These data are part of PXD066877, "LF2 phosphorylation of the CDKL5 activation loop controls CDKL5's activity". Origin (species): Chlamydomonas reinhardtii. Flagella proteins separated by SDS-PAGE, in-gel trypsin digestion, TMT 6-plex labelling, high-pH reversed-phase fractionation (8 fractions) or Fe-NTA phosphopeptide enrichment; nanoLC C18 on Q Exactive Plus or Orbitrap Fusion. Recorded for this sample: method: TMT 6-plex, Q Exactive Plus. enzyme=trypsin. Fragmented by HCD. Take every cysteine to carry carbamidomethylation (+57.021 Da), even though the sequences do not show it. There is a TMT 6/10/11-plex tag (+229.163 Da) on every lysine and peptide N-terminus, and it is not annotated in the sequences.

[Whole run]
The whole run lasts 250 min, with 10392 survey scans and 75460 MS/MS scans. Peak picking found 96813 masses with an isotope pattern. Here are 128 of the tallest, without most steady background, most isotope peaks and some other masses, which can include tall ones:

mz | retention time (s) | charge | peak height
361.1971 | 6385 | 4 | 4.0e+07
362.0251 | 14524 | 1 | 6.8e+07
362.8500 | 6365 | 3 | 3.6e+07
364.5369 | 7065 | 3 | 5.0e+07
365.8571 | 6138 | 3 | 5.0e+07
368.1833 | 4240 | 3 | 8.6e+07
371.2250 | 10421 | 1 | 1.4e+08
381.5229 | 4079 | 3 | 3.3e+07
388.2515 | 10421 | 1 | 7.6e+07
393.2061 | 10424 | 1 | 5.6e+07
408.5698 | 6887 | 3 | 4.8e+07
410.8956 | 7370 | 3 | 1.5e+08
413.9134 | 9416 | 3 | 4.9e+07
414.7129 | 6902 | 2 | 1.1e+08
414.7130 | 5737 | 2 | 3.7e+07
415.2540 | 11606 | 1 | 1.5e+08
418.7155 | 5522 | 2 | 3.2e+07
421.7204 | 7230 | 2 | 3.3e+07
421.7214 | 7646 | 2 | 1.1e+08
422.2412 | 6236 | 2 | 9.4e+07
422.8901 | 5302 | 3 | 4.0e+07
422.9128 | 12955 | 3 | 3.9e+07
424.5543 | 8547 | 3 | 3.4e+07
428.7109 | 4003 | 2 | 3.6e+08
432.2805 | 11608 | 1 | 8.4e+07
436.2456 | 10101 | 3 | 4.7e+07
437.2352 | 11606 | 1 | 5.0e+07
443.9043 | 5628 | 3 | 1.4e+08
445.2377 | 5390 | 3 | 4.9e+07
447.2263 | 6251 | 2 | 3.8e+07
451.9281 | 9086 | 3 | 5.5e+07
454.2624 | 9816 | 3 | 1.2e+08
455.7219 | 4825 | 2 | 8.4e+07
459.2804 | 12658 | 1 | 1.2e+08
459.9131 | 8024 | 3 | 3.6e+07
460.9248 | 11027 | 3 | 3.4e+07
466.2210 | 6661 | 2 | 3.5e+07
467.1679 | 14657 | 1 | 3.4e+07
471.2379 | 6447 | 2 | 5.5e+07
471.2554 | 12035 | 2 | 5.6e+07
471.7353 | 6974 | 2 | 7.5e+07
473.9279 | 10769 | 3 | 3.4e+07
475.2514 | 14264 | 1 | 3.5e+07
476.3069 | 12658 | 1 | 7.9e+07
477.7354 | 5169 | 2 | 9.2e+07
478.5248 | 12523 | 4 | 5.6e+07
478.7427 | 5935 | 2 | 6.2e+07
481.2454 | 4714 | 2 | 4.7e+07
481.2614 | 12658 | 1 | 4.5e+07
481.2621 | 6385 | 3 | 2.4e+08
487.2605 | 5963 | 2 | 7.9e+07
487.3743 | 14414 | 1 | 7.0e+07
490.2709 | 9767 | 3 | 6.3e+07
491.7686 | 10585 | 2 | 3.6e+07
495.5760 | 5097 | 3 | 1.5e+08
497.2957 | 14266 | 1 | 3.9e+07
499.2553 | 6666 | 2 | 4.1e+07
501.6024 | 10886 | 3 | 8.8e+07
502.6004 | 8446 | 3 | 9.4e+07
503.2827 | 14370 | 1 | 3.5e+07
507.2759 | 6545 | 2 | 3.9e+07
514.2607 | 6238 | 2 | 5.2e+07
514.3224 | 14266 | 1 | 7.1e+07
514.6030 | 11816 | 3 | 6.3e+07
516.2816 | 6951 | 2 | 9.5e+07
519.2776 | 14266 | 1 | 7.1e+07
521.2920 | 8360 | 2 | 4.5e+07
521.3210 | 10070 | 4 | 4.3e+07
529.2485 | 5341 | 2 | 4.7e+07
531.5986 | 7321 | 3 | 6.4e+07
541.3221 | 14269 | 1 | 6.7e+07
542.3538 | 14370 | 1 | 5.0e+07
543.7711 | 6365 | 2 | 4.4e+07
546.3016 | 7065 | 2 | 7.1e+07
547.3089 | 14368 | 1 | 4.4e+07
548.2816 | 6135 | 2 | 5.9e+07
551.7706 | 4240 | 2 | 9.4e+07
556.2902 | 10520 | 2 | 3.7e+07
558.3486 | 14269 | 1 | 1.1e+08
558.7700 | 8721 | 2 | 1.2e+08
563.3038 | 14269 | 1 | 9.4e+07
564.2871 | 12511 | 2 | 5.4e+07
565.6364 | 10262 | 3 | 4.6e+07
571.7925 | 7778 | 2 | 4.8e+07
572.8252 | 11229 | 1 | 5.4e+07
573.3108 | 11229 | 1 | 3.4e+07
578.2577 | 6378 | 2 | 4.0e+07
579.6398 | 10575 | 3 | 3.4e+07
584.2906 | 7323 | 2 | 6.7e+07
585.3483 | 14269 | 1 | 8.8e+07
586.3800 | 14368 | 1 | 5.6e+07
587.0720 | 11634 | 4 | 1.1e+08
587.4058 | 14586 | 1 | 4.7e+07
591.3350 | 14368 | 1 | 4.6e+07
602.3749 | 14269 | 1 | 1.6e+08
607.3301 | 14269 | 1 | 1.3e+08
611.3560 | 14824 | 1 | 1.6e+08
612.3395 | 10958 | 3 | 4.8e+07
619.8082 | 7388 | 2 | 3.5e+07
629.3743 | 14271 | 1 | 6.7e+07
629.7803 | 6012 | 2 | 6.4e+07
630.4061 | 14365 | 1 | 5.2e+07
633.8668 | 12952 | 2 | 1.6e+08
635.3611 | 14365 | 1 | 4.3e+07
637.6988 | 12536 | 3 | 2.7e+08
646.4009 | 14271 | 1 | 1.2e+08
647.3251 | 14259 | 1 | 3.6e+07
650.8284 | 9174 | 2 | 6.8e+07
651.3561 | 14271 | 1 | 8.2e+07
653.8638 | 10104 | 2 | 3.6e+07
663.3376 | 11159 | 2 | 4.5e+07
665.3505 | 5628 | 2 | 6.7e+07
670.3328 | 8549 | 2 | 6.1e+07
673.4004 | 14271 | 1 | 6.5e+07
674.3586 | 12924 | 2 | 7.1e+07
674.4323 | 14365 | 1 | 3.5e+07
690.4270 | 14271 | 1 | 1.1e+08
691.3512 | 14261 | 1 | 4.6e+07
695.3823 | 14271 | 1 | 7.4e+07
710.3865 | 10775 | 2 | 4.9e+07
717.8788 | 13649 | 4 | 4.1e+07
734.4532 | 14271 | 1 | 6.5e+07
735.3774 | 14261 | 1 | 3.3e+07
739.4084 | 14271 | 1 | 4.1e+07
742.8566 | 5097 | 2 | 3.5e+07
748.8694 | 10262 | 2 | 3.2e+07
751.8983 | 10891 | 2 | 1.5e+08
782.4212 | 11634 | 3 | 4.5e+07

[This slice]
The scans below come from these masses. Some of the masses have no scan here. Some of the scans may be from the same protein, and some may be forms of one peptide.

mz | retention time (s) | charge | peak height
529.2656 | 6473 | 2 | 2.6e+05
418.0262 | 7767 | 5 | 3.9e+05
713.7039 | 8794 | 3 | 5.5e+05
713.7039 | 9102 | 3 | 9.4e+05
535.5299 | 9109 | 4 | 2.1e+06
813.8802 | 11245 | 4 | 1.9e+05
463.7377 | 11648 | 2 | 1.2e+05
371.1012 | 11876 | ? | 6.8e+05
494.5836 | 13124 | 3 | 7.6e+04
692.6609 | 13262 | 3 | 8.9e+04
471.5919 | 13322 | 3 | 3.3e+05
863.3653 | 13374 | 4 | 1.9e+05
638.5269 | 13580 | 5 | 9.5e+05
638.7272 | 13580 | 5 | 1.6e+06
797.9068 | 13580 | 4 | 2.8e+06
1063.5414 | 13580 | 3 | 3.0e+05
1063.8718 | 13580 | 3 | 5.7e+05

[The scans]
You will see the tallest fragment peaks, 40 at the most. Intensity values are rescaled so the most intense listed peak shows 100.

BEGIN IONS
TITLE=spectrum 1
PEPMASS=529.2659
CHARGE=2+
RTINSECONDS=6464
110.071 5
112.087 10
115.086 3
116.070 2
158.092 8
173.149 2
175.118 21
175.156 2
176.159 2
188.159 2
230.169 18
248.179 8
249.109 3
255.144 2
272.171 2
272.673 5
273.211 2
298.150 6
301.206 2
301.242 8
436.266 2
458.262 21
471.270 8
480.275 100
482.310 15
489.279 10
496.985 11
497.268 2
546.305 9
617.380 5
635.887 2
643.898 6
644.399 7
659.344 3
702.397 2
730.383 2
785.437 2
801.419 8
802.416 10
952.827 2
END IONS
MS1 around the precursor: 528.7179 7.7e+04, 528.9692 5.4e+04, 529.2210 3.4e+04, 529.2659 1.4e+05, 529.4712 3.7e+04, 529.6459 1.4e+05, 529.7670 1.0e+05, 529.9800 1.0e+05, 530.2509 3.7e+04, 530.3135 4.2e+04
Peptide matches:
1) AGTSVGT(ph)R	80%
2) AGTS(ph)VGTR	10%
3) AGT(ph)SVGTR	5%
The peaks do not settle the modification site.
From: IQ motif and ubiquitin-like domain-containing protein (CHLRE_12g502000v5, A0A2K3D359)
Marked peaks, taking the likeliest candidate:
- 112.09: R-NH3 immonium
- 158.09: y1-NH3
- 175.12: y1
- 230.17: cleaved tag
- 273.21: a1
- 301.21: b1
- 480.28: p-H3PO4++
- 546.31: b4
- 659.34: y7-H3PO4
- 702.40: b6
- 785.44: b7-H3PO4

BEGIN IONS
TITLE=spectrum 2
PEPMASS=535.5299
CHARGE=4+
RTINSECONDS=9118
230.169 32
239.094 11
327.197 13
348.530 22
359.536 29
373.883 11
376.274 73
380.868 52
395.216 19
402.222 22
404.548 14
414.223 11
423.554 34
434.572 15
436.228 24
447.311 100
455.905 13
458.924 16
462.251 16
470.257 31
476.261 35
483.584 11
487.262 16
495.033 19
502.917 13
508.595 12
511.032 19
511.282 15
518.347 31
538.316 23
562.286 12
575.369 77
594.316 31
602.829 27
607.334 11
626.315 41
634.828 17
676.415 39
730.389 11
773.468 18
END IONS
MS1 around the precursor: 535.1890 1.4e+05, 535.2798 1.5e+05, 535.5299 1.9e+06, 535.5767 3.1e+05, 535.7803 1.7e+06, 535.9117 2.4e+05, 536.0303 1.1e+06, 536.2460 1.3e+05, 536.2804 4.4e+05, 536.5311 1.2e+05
Peptide matches:
1) GRPM(ox)RPMS(ph)AGPTGAAK	50%
2) GRPMRPM(ox)S(ph)AGPTGAAK	40%
The peaks do not settle the modification site.
From: Uncharacterized protein (CHLRE_09g389150v5, A0A2K3DDM6)
Marked peaks, taking the likeliest candidate:
- 230.17: cleaved tag
- 376.27: y1
- 447.31: y2
- 462.25: b6-NH3++
- 511.03: p-H3PO4++++
- 511.28: p-H3PO4++++ iso1
- 518.35: y3
- 575.37: y4
- 634.83: b10-H3PO4++
- 676.42: y5
- 773.47: y6

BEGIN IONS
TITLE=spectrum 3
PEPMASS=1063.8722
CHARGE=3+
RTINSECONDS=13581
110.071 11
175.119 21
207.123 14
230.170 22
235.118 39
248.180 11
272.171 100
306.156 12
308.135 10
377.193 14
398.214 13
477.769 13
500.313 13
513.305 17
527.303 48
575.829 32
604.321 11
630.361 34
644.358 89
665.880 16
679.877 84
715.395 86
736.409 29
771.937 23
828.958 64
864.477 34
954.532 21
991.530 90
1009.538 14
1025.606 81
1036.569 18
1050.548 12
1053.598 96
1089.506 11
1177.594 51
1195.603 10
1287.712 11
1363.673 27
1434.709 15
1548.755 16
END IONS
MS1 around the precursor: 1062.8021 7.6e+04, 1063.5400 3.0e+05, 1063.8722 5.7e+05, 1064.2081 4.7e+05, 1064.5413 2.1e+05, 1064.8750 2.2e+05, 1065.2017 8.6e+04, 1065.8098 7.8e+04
Peptide matches:
1) NRPGTAGAVPHAALNAWGEPSAPAAVGS(ph)PR as its M+1 isotope	99%
From: Uncharacterized protein (CHLRE_09g389150v5, A0A2K3DDM6)
Marked peaks:
- 110.07: H immonium
- 175.12: y1
- 207.12: PH-CO internal
- 230.17: cleaved tag
- 235.12: PH internal
- 272.17: y2
- 306.16: PHA internal
- 377.19: PHAA internal
- 398.21: y4-H3PO4
- 477.77: b8++
- 500.31: b2
- 527.30: b9++
- 575.83: b10++
- 604.32: PHAALN internal
- 644.36: b11++
- 679.88: b12++
- 715.40: b13++
- 736.41: y8-H3PO4
- 771.94: b14++
- 828.96: b15++
- 864.48: b16++
- 954.53: b8
- 991.53: y11-H3PO4
- 1025.61: a9
- 1036.57: b9-NH3
- 1050.55: b19++
- 1053.60: b9
- 1089.51: y11
- 1177.59: y13-H3PO4
- 1287.71: b11
- 1363.67: y14-H3PO4
- 1434.71: y15-H3PO4
- 1548.76: y16-H3PO4

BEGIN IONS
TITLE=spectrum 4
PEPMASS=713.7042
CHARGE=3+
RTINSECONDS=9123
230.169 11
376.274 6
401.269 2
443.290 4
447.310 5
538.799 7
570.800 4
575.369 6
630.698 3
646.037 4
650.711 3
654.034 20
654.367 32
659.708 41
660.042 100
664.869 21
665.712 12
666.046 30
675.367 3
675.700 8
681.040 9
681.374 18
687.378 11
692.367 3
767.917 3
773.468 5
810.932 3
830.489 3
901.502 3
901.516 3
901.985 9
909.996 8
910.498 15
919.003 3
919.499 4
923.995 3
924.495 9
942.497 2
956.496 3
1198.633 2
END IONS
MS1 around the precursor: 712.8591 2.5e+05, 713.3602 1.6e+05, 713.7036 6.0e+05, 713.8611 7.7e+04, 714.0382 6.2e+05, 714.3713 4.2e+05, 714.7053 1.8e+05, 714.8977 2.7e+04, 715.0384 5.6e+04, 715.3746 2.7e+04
Peptide matches:
1) GRPM(ox)RPMS(ph)AGPTGAAK	85%
From: Uncharacterized protein (CHLRE_09g389150v5, A0A2K3DDM6)
Marked peaks:
- 230.17: cleaved tag
- 376.27: y1
- 443.29: b2
- 447.31: y2
- 570.80: b8-H3PO4++
- 575.37: y4
- 681.04: p-H3PO4+++
- 681.37: p-H3PO4+++ iso1
- 687.38: b4
- 692.37: p-CH4SO+++
- 773.47: y6
- 830.49: y7
- 1198.63: y11-H3PO4

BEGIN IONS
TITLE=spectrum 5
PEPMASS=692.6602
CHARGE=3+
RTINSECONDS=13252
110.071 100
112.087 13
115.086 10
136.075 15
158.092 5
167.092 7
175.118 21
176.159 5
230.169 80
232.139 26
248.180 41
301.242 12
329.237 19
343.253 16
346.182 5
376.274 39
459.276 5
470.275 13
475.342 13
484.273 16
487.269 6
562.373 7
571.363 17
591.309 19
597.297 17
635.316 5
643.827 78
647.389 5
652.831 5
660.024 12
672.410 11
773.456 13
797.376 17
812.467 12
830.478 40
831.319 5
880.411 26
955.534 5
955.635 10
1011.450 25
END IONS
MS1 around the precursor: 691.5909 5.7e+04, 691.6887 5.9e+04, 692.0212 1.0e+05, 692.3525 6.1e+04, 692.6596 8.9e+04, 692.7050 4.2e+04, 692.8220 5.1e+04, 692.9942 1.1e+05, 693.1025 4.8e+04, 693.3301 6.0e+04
Peptide matches:
1) VIETTGHMT(ph)AETGTYR	99%
From: non-specific serine/threonine protein kinase (CHLRE_16g659400v5, A0A2K3CTH4)
Marked peaks:
- 110.07: H immonium
- 112.09: R-NH3 immonium
- 136.08: Y immonium
- 158.09: y1-NH3
- 175.12: y1
- 230.17: cleaved tag
- 301.24: a1
- 329.24: b1
- 484.27: b7++
- 571.36: b3
- 591.31: b9-H3PO4++
- 597.30: y5
- 672.41: b4
- 773.46: b5
- 797.38: y7
- 812.47: b6-H2O
- 830.48: b6
- 880.41: y8-H3PO4
- 1011.45: y9-H3PO4

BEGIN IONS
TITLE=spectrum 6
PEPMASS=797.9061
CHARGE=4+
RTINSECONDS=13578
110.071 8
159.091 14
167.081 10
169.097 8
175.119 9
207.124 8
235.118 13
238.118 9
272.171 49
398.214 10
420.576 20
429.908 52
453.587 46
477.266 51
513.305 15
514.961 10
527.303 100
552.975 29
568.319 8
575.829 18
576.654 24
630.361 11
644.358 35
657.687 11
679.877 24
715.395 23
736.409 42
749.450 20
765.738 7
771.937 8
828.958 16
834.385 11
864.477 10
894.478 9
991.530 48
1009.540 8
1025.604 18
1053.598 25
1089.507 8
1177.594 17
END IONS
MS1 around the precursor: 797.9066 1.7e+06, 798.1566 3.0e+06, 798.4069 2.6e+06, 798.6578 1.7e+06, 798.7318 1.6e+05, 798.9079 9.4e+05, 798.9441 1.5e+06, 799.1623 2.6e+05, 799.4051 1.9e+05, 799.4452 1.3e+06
Peptide matches:
1) NRPGTAGAVPHAALNAWGEPSAPAAVGS(ph)PR	99%
From: Uncharacterized protein (CHLRE_09g389150v5, A0A2K3DDM6)
Marked peaks:
- 110.07: H immonium
- 159.09: W immonium
- 169.10: AP internal
- 175.12: y1
- 207.12: PH-CO internal
- 235.12: PH internal
- 272.17: y2
- 398.21: y4-H3PO4
- 429.91: b11+++
- 453.59: b12+++
- 477.27: b13+++
- 514.96: b14+++
- 527.30: b9++
- 552.98: b15+++
- 568.32: y6-H3PO4
- 575.83: b10++
- 576.65: b16+++
- 644.36: b11++
- 657.69: b18+++
- 679.88: b12++
- 715.40: b13++
- 736.41: y8-H3PO4
- 771.94: b14++
- 828.96: b15++
- 834.39: y8
- 864.48: b16++
- 894.48: y10-H3PO4
- 991.53: y11-H3PO4
- 1025.60: a9
- 1053.60: b9
- 1089.51: y11
- 1177.59: y13-H3PO4

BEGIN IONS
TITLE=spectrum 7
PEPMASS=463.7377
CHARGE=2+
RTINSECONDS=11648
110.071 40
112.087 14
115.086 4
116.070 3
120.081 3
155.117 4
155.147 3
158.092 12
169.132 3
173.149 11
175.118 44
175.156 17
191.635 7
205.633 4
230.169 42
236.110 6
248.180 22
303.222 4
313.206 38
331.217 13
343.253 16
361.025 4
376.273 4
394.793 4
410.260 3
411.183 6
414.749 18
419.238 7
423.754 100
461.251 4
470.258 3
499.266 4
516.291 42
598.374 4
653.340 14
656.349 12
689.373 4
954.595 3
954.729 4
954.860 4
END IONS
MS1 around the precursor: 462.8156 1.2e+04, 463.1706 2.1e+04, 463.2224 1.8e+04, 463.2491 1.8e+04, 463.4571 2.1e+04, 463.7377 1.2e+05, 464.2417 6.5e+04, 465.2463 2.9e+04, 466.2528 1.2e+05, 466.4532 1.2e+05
Peptide matches: none found

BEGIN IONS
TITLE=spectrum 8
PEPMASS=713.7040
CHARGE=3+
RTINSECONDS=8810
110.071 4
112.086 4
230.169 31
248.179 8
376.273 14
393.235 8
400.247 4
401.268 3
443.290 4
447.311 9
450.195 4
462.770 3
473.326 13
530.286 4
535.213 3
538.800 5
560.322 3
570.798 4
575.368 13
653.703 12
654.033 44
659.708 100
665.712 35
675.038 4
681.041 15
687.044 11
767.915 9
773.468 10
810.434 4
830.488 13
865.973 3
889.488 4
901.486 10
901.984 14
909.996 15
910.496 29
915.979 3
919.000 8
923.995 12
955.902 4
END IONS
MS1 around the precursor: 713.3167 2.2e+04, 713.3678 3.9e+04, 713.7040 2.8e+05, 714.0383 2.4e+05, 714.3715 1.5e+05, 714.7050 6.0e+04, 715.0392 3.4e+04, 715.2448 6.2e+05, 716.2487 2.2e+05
Same precursor as scan 4, but 5 min earlier. A modification may sit on another residue here, which would move the fragments between the two sites. The peaks in common include scan 4's b2, y1, y2, y4, y6 and y7.
Peptide matches:
1) GRPMRPM(ox)S(ph)AGPTGAAK	85%
2) GRPM(ox)RPMS(ph)AGPTGAAK	15%
The peaks do not settle the modification site.
From: Uncharacterized protein (CHLRE_09g389150v5, A0A2K3DDM6)
Marked peaks, taking the likeliest candidate:
- 112.09: R-NH3 immonium
- 230.17: cleaved tag
- 376.27: y1
- 443.29: b2
- 447.31: y2
- 462.77: b6++
- 570.80: b8-H3PO4++
- 575.37: y4
- 681.04: p-H3PO4+++
- 773.47: y6
- 830.49: y7

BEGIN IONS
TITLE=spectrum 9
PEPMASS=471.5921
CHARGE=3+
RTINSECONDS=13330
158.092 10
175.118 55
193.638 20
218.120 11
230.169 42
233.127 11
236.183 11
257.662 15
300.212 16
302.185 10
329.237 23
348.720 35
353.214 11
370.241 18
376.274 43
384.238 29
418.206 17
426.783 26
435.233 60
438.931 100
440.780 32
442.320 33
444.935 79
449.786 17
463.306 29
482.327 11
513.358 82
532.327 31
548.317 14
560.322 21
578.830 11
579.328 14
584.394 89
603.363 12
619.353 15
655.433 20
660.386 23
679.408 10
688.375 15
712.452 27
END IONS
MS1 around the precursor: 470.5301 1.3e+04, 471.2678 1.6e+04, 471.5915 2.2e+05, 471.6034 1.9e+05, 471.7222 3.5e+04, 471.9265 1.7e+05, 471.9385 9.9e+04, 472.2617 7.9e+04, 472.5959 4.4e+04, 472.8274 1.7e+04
Peptide matches:
1) RIQS(ph)ALPYR	90%
From: Uncharacterized protein (CHLRE_09g389150v5, A0A2K3DDM6)
Marked peaks:
- 158.09: y1-NH3
- 175.12: y1
- 193.64: b1++
- 218.12: y3++
- 230.17: cleaved tag
- 348.72: b4-H3PO4++
- 384.24: b5-H3PO4++
- 418.21: y3-NH3
- 435.23: y3
- 438.93: p-H3PO4+++
- 440.78: b6-H3PO4++
- 482.33: b2-NH3
- 548.32: y4
- 619.35: y5
- 688.38: y6-H3PO4

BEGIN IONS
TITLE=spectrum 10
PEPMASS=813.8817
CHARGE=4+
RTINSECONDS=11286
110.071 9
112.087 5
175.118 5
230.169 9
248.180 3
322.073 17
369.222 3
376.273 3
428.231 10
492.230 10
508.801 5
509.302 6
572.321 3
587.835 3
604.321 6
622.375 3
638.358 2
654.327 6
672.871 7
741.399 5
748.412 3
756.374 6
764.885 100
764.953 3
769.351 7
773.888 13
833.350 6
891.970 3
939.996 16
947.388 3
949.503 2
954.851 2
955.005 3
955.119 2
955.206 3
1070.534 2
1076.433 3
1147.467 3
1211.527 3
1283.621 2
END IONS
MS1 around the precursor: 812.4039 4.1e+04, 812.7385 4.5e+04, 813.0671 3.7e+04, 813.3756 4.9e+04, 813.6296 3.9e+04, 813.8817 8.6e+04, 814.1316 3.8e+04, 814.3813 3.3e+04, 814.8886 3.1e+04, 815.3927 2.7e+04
Peptide matches:
1) M(ox)DPEDGGEAQPTAQHS(ph)TASPPTVPRPPR as its M+1 isotope	90%
2) M(ox)DPEDGGEAQPTAQHST(ph)ASPPTVPRPPR as its M+1 isotope	5%
The peaks do not settle the modification site.
From: Uncharacterized protein (CHLRE_09g389150v5, A0A2K3DDM6)
Marked peaks, taking the likeliest candidate:
- 110.07: H immonium
- 112.09: R-NH3 immonium
- 175.12: y1
- 230.17: cleaved tag
- 369.22: y3
- 428.23: b2-CH4SO
- 492.23: b2
- 508.80: y9++
- 509.30: y9++ iso1
- 587.84: y11++
- 622.38: y5
- 638.36: y12++
- 654.33: b4-CH4SO
- 672.87: y13-H3PO4++
- 741.40: y14-H3PO4++
- 769.35: b5-CH4SO
- 833.35: b5
- 940.00: y18-H3PO4++
- 947.39: b7
- 1076.43: b8
- 1147.47: b9
- 1211.53: b10-CH4SO

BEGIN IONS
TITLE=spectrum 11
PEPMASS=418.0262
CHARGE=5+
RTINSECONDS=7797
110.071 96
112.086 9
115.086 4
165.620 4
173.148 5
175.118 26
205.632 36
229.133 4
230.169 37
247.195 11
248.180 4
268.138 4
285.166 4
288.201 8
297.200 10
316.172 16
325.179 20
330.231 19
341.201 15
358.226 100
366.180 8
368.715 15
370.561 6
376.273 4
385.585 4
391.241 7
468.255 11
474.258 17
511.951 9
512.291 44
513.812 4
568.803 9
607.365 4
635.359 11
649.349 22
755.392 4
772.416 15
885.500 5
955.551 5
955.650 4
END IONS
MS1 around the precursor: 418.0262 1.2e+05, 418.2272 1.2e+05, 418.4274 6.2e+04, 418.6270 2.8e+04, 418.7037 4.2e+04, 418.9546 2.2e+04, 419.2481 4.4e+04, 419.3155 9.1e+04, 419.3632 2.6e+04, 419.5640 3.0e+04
Peptide matches:
1) QPLQRPLS(ph)AHHSHIR	90%
From: Uncharacterized protein (CHLRE_09g389150v5, A0A2K3DDM6)
Marked peaks:
- 110.07: H immonium
- 112.09: R-NH3 immonium
- 175.12: y1
- 230.17: cleaved tag
- 285.17: QR internal
- 288.20: y2
- 316.17: y5-H2O++
- 325.18: y5++
- 330.23: a1
- 358.23: b1
- 512.29: y4
- 568.80: y10-H3PO4++
- 649.35: y5

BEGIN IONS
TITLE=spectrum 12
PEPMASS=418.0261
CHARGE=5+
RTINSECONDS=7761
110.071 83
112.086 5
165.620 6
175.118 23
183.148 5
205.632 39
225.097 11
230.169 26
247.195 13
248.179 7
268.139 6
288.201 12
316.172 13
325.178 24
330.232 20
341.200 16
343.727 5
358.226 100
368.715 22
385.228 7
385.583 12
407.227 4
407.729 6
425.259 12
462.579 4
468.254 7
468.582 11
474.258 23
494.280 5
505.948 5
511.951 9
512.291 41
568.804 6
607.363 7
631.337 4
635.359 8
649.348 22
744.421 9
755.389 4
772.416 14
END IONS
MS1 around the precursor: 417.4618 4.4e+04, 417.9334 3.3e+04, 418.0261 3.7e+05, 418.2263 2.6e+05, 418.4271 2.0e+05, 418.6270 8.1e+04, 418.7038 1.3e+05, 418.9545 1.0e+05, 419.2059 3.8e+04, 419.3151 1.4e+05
The same precursor as scan 11. Recurring here: that scan's b1, y1, y2, y4, y5 and y5++.
Peptide matches:
1) QPLQRPLS(ph)AHHSHIR	98%
From: Uncharacterized protein (CHLRE_09g389150v5, A0A2K3DDM6)
Marked peaks:
- 110.07: H immonium
- 112.09: R-NH3 immonium
- 175.12: y1
- 225.10: HS internal
- 230.17: cleaved tag
- 288.20: y2
- 316.17: y5-H2O++
- 325.18: y5++
- 330.23: a1
- 358.23: b1
- 425.26: y3
- 494.28: y4-H2O
- 512.29: y4
- 568.80: y10-H3PO4++
- 631.34: y5-H2O
- 649.35: y5

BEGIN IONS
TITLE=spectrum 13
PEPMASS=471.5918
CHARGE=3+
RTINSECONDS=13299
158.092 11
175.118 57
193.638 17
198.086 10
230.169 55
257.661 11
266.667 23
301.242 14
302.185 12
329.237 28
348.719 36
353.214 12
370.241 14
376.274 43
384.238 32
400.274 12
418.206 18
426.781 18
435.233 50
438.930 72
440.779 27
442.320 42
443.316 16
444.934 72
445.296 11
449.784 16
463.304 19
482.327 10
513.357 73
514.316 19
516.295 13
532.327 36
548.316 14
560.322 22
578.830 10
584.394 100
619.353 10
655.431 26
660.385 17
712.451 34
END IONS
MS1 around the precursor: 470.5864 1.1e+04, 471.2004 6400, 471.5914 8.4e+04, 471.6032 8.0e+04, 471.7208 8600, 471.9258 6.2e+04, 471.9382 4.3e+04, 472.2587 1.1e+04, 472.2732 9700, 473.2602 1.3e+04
The same precursor as scan 9. Shared peaks include scan 9's b1++, y1, y3, y4 and y5.
Peptide matches:
1) RIQS(ph)ALPYR	99%
From: Uncharacterized protein (CHLRE_09g389150v5, A0A2K3DDM6)
Marked peaks:
- 158.09: y1-NH3
- 175.12: y1
- 193.64: b1++
- 230.17: cleaved tag
- 348.72: b4-H3PO4++
- 384.24: b5-H3PO4++
- 418.21: y3-NH3
- 435.23: y3
- 438.93: p-H3PO4+++
- 440.78: b6-H3PO4++
- 482.33: b2-NH3
- 548.32: y4
- 619.35: y5

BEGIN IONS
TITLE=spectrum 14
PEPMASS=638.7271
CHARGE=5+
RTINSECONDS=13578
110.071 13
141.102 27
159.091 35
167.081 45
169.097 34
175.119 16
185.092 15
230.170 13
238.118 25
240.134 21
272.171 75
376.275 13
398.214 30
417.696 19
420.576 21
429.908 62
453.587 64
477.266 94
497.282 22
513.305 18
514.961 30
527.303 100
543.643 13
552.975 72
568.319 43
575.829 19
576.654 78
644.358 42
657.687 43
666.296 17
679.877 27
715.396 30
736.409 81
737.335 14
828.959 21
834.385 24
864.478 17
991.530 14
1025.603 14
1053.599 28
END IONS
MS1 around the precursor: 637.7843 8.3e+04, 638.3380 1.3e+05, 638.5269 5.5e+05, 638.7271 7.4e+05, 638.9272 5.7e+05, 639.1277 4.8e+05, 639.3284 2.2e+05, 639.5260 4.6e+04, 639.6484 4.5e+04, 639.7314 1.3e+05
Peptide matches:
1) NRPGTAGAVPHAALNAWGEPSAPAAVGS(ph)PR as its M+1 isotope	99%
From: Uncharacterized protein (CHLRE_09g389150v5, A0A2K3DDM6)
Marked peaks:
- 110.07: H immonium
- 141.10: AP-CO internal
- 159.09: W immonium
- 167.08: PS-H2O internal
- 169.10: AP internal
- 175.12: y1
- 185.09: PS internal
- 230.17: cleaved tag
- 240.13: APA internal
- 272.17: y2
- 398.21: y4-H3PO4
- 417.70: y8++
- 429.91: b11+++
- 453.59: b12+++
- 477.27: b13+++
- 497.28: y5-H3PO4
- 514.96: b14+++
- 527.30: b9++
- 552.98: b15+++
- 568.32: y6-H3PO4
- 575.83: b10++
- 576.65: b16+++
- 644.36: b11++
- 657.69: b18+++
- 666.30: y6
- 679.88: b12++
- 715.40: b13++
- 736.41: y8-H3PO4
- 737.34: y7
- 828.96: b15++
- 834.39: y8
- 864.48: b16++
- 991.53: y11-H3PO4
- 1025.60: a9
- 1053.60: b9

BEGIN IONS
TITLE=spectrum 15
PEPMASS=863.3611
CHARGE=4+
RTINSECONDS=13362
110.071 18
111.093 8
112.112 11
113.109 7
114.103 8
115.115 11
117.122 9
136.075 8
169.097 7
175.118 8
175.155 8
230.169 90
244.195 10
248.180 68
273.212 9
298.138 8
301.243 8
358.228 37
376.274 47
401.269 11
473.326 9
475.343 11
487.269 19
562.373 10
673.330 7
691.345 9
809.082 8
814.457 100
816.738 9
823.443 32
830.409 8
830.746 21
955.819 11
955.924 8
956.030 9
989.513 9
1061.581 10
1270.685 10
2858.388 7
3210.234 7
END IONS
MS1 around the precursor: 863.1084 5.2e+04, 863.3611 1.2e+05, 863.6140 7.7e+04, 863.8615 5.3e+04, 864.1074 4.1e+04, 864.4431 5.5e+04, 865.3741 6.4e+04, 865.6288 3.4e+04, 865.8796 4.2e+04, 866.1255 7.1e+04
Peptide matches: unknown

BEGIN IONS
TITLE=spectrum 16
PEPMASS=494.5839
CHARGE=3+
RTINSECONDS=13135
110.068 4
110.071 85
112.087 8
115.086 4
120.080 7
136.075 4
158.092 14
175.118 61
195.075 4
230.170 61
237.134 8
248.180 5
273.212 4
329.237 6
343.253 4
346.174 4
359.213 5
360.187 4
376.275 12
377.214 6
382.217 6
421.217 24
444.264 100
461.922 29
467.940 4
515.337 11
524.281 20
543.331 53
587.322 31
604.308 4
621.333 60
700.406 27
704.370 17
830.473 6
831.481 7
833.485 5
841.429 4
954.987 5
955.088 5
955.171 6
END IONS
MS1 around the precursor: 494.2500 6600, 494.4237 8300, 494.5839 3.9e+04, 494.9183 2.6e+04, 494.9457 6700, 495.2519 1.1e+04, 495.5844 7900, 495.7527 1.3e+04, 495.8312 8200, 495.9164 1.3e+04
Peptide matches:
1) VDVHT(ph)PFTTR	99%
From: IQ motif and ubiquitin-like domain-containing protein (CHLRE_12g502000v5, A0A2K3D359)
Marked peaks:
- 110.07: H immonium
- 112.09: R-NH3 immonium
- 120.08: F immonium
- 158.09: y1-NH3
- 175.12: y1
- 230.17: cleaved tag
- 237.13: VH internal
- 329.24: b1
- 346.17: PFT internal
- 360.19: y3-NH3
- 377.21: y3
- 382.22: b5-H3PO4++
- 421.22: y7-H3PO4++
- 444.26: b2
- 461.92: p-H3PO4+++
- 515.34: a3
- 524.28: y4
- 543.33: b3
- 604.31: y5-NH3
- 621.33: y5
- 704.37: y6-H3PO4
- 841.43: y7-H3PO4

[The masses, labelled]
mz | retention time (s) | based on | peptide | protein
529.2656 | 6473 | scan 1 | AGTSVGT(ph)R (site uncertain) | IQ motif and ubiquitin-like domain-containing protein (A0A2K3D359)
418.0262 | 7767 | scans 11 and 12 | QPLQRPLS(ph)AHHSHIR | Uncharacterized protein (A0A2K3DDM6)
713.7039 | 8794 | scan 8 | GRPMRPM(ox)S(ph)AGPTGAAK (site uncertain) | Uncharacterized protein (A0A2K3DDM6)
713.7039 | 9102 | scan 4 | GRPM(ox)RPMS(ph)AGPTGAAK | Uncharacterized protein (A0A2K3DDM6)
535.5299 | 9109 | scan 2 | GRPM(ox)RPMS(ph)AGPTGAAK (site uncertain) | Uncharacterized protein (A0A2K3DDM6)
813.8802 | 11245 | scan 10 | M(ox)DPEDGGEAQPTAQHS(ph)TASPPTVPRPPR as its M+1 isotope (site uncertain) | Uncharacterized protein (A0A2K3DDM6)
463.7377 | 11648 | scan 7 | no label | -
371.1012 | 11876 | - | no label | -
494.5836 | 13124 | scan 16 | VDVHT(ph)PFTTR | IQ motif and ubiquitin-like domain-containing protein (A0A2K3D359)
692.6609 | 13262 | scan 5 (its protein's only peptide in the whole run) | VIETTGHMT(ph)AETGTYR | non-specific serine/threonine protein kinase (A0A2K3CTH4) (rests on one peptide)
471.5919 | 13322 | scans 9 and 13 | RIQS(ph)ALPYR | Uncharacterized protein (A0A2K3DDM6)
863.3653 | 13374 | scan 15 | no label | -
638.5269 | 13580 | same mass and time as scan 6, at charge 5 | NRPGTAGAVPHAALNAWGEPSAPAAVGS(ph)PR | Uncharacterized protein (A0A2K3DDM6)
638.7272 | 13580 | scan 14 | NRPGTAGAVPHAALNAWGEPSAPAAVGS(ph)PR as its M+1 isotope | Uncharacterized protein (A0A2K3DDM6)
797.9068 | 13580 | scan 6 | NRPGTAGAVPHAALNAWGEPSAPAAVGS(ph)PR | Uncharacterized protein (A0A2K3DDM6)
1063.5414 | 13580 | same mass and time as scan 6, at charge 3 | NRPGTAGAVPHAALNAWGEPSAPAAVGS(ph)PR | Uncharacterized protein (A0A2K3DDM6)
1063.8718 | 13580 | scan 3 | NRPGTAGAVPHAALNAWGEPSAPAAVGS(ph)PR as its M+1 isotope | Uncharacterized protein (A0A2K3DDM6)

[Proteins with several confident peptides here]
- Scans 1 and 16: 2 peptides of IQ motif and ubiquitin-like domain-containing protein (CHLRE_12g502000v5, A0A2K3D359). These scans cover residues 551-560 and 672-679 of its 682 residues.
- Scans 2, 3, 4, 6, 8, 9, 10, 11, 12, 13 and 14: 5 peptides of Uncharacterized protein (CHLRE_09g389150v5, A0A2K3DDM6). These scans cover residues 21-35, 57-95 and 388-431 of its 1287 residues.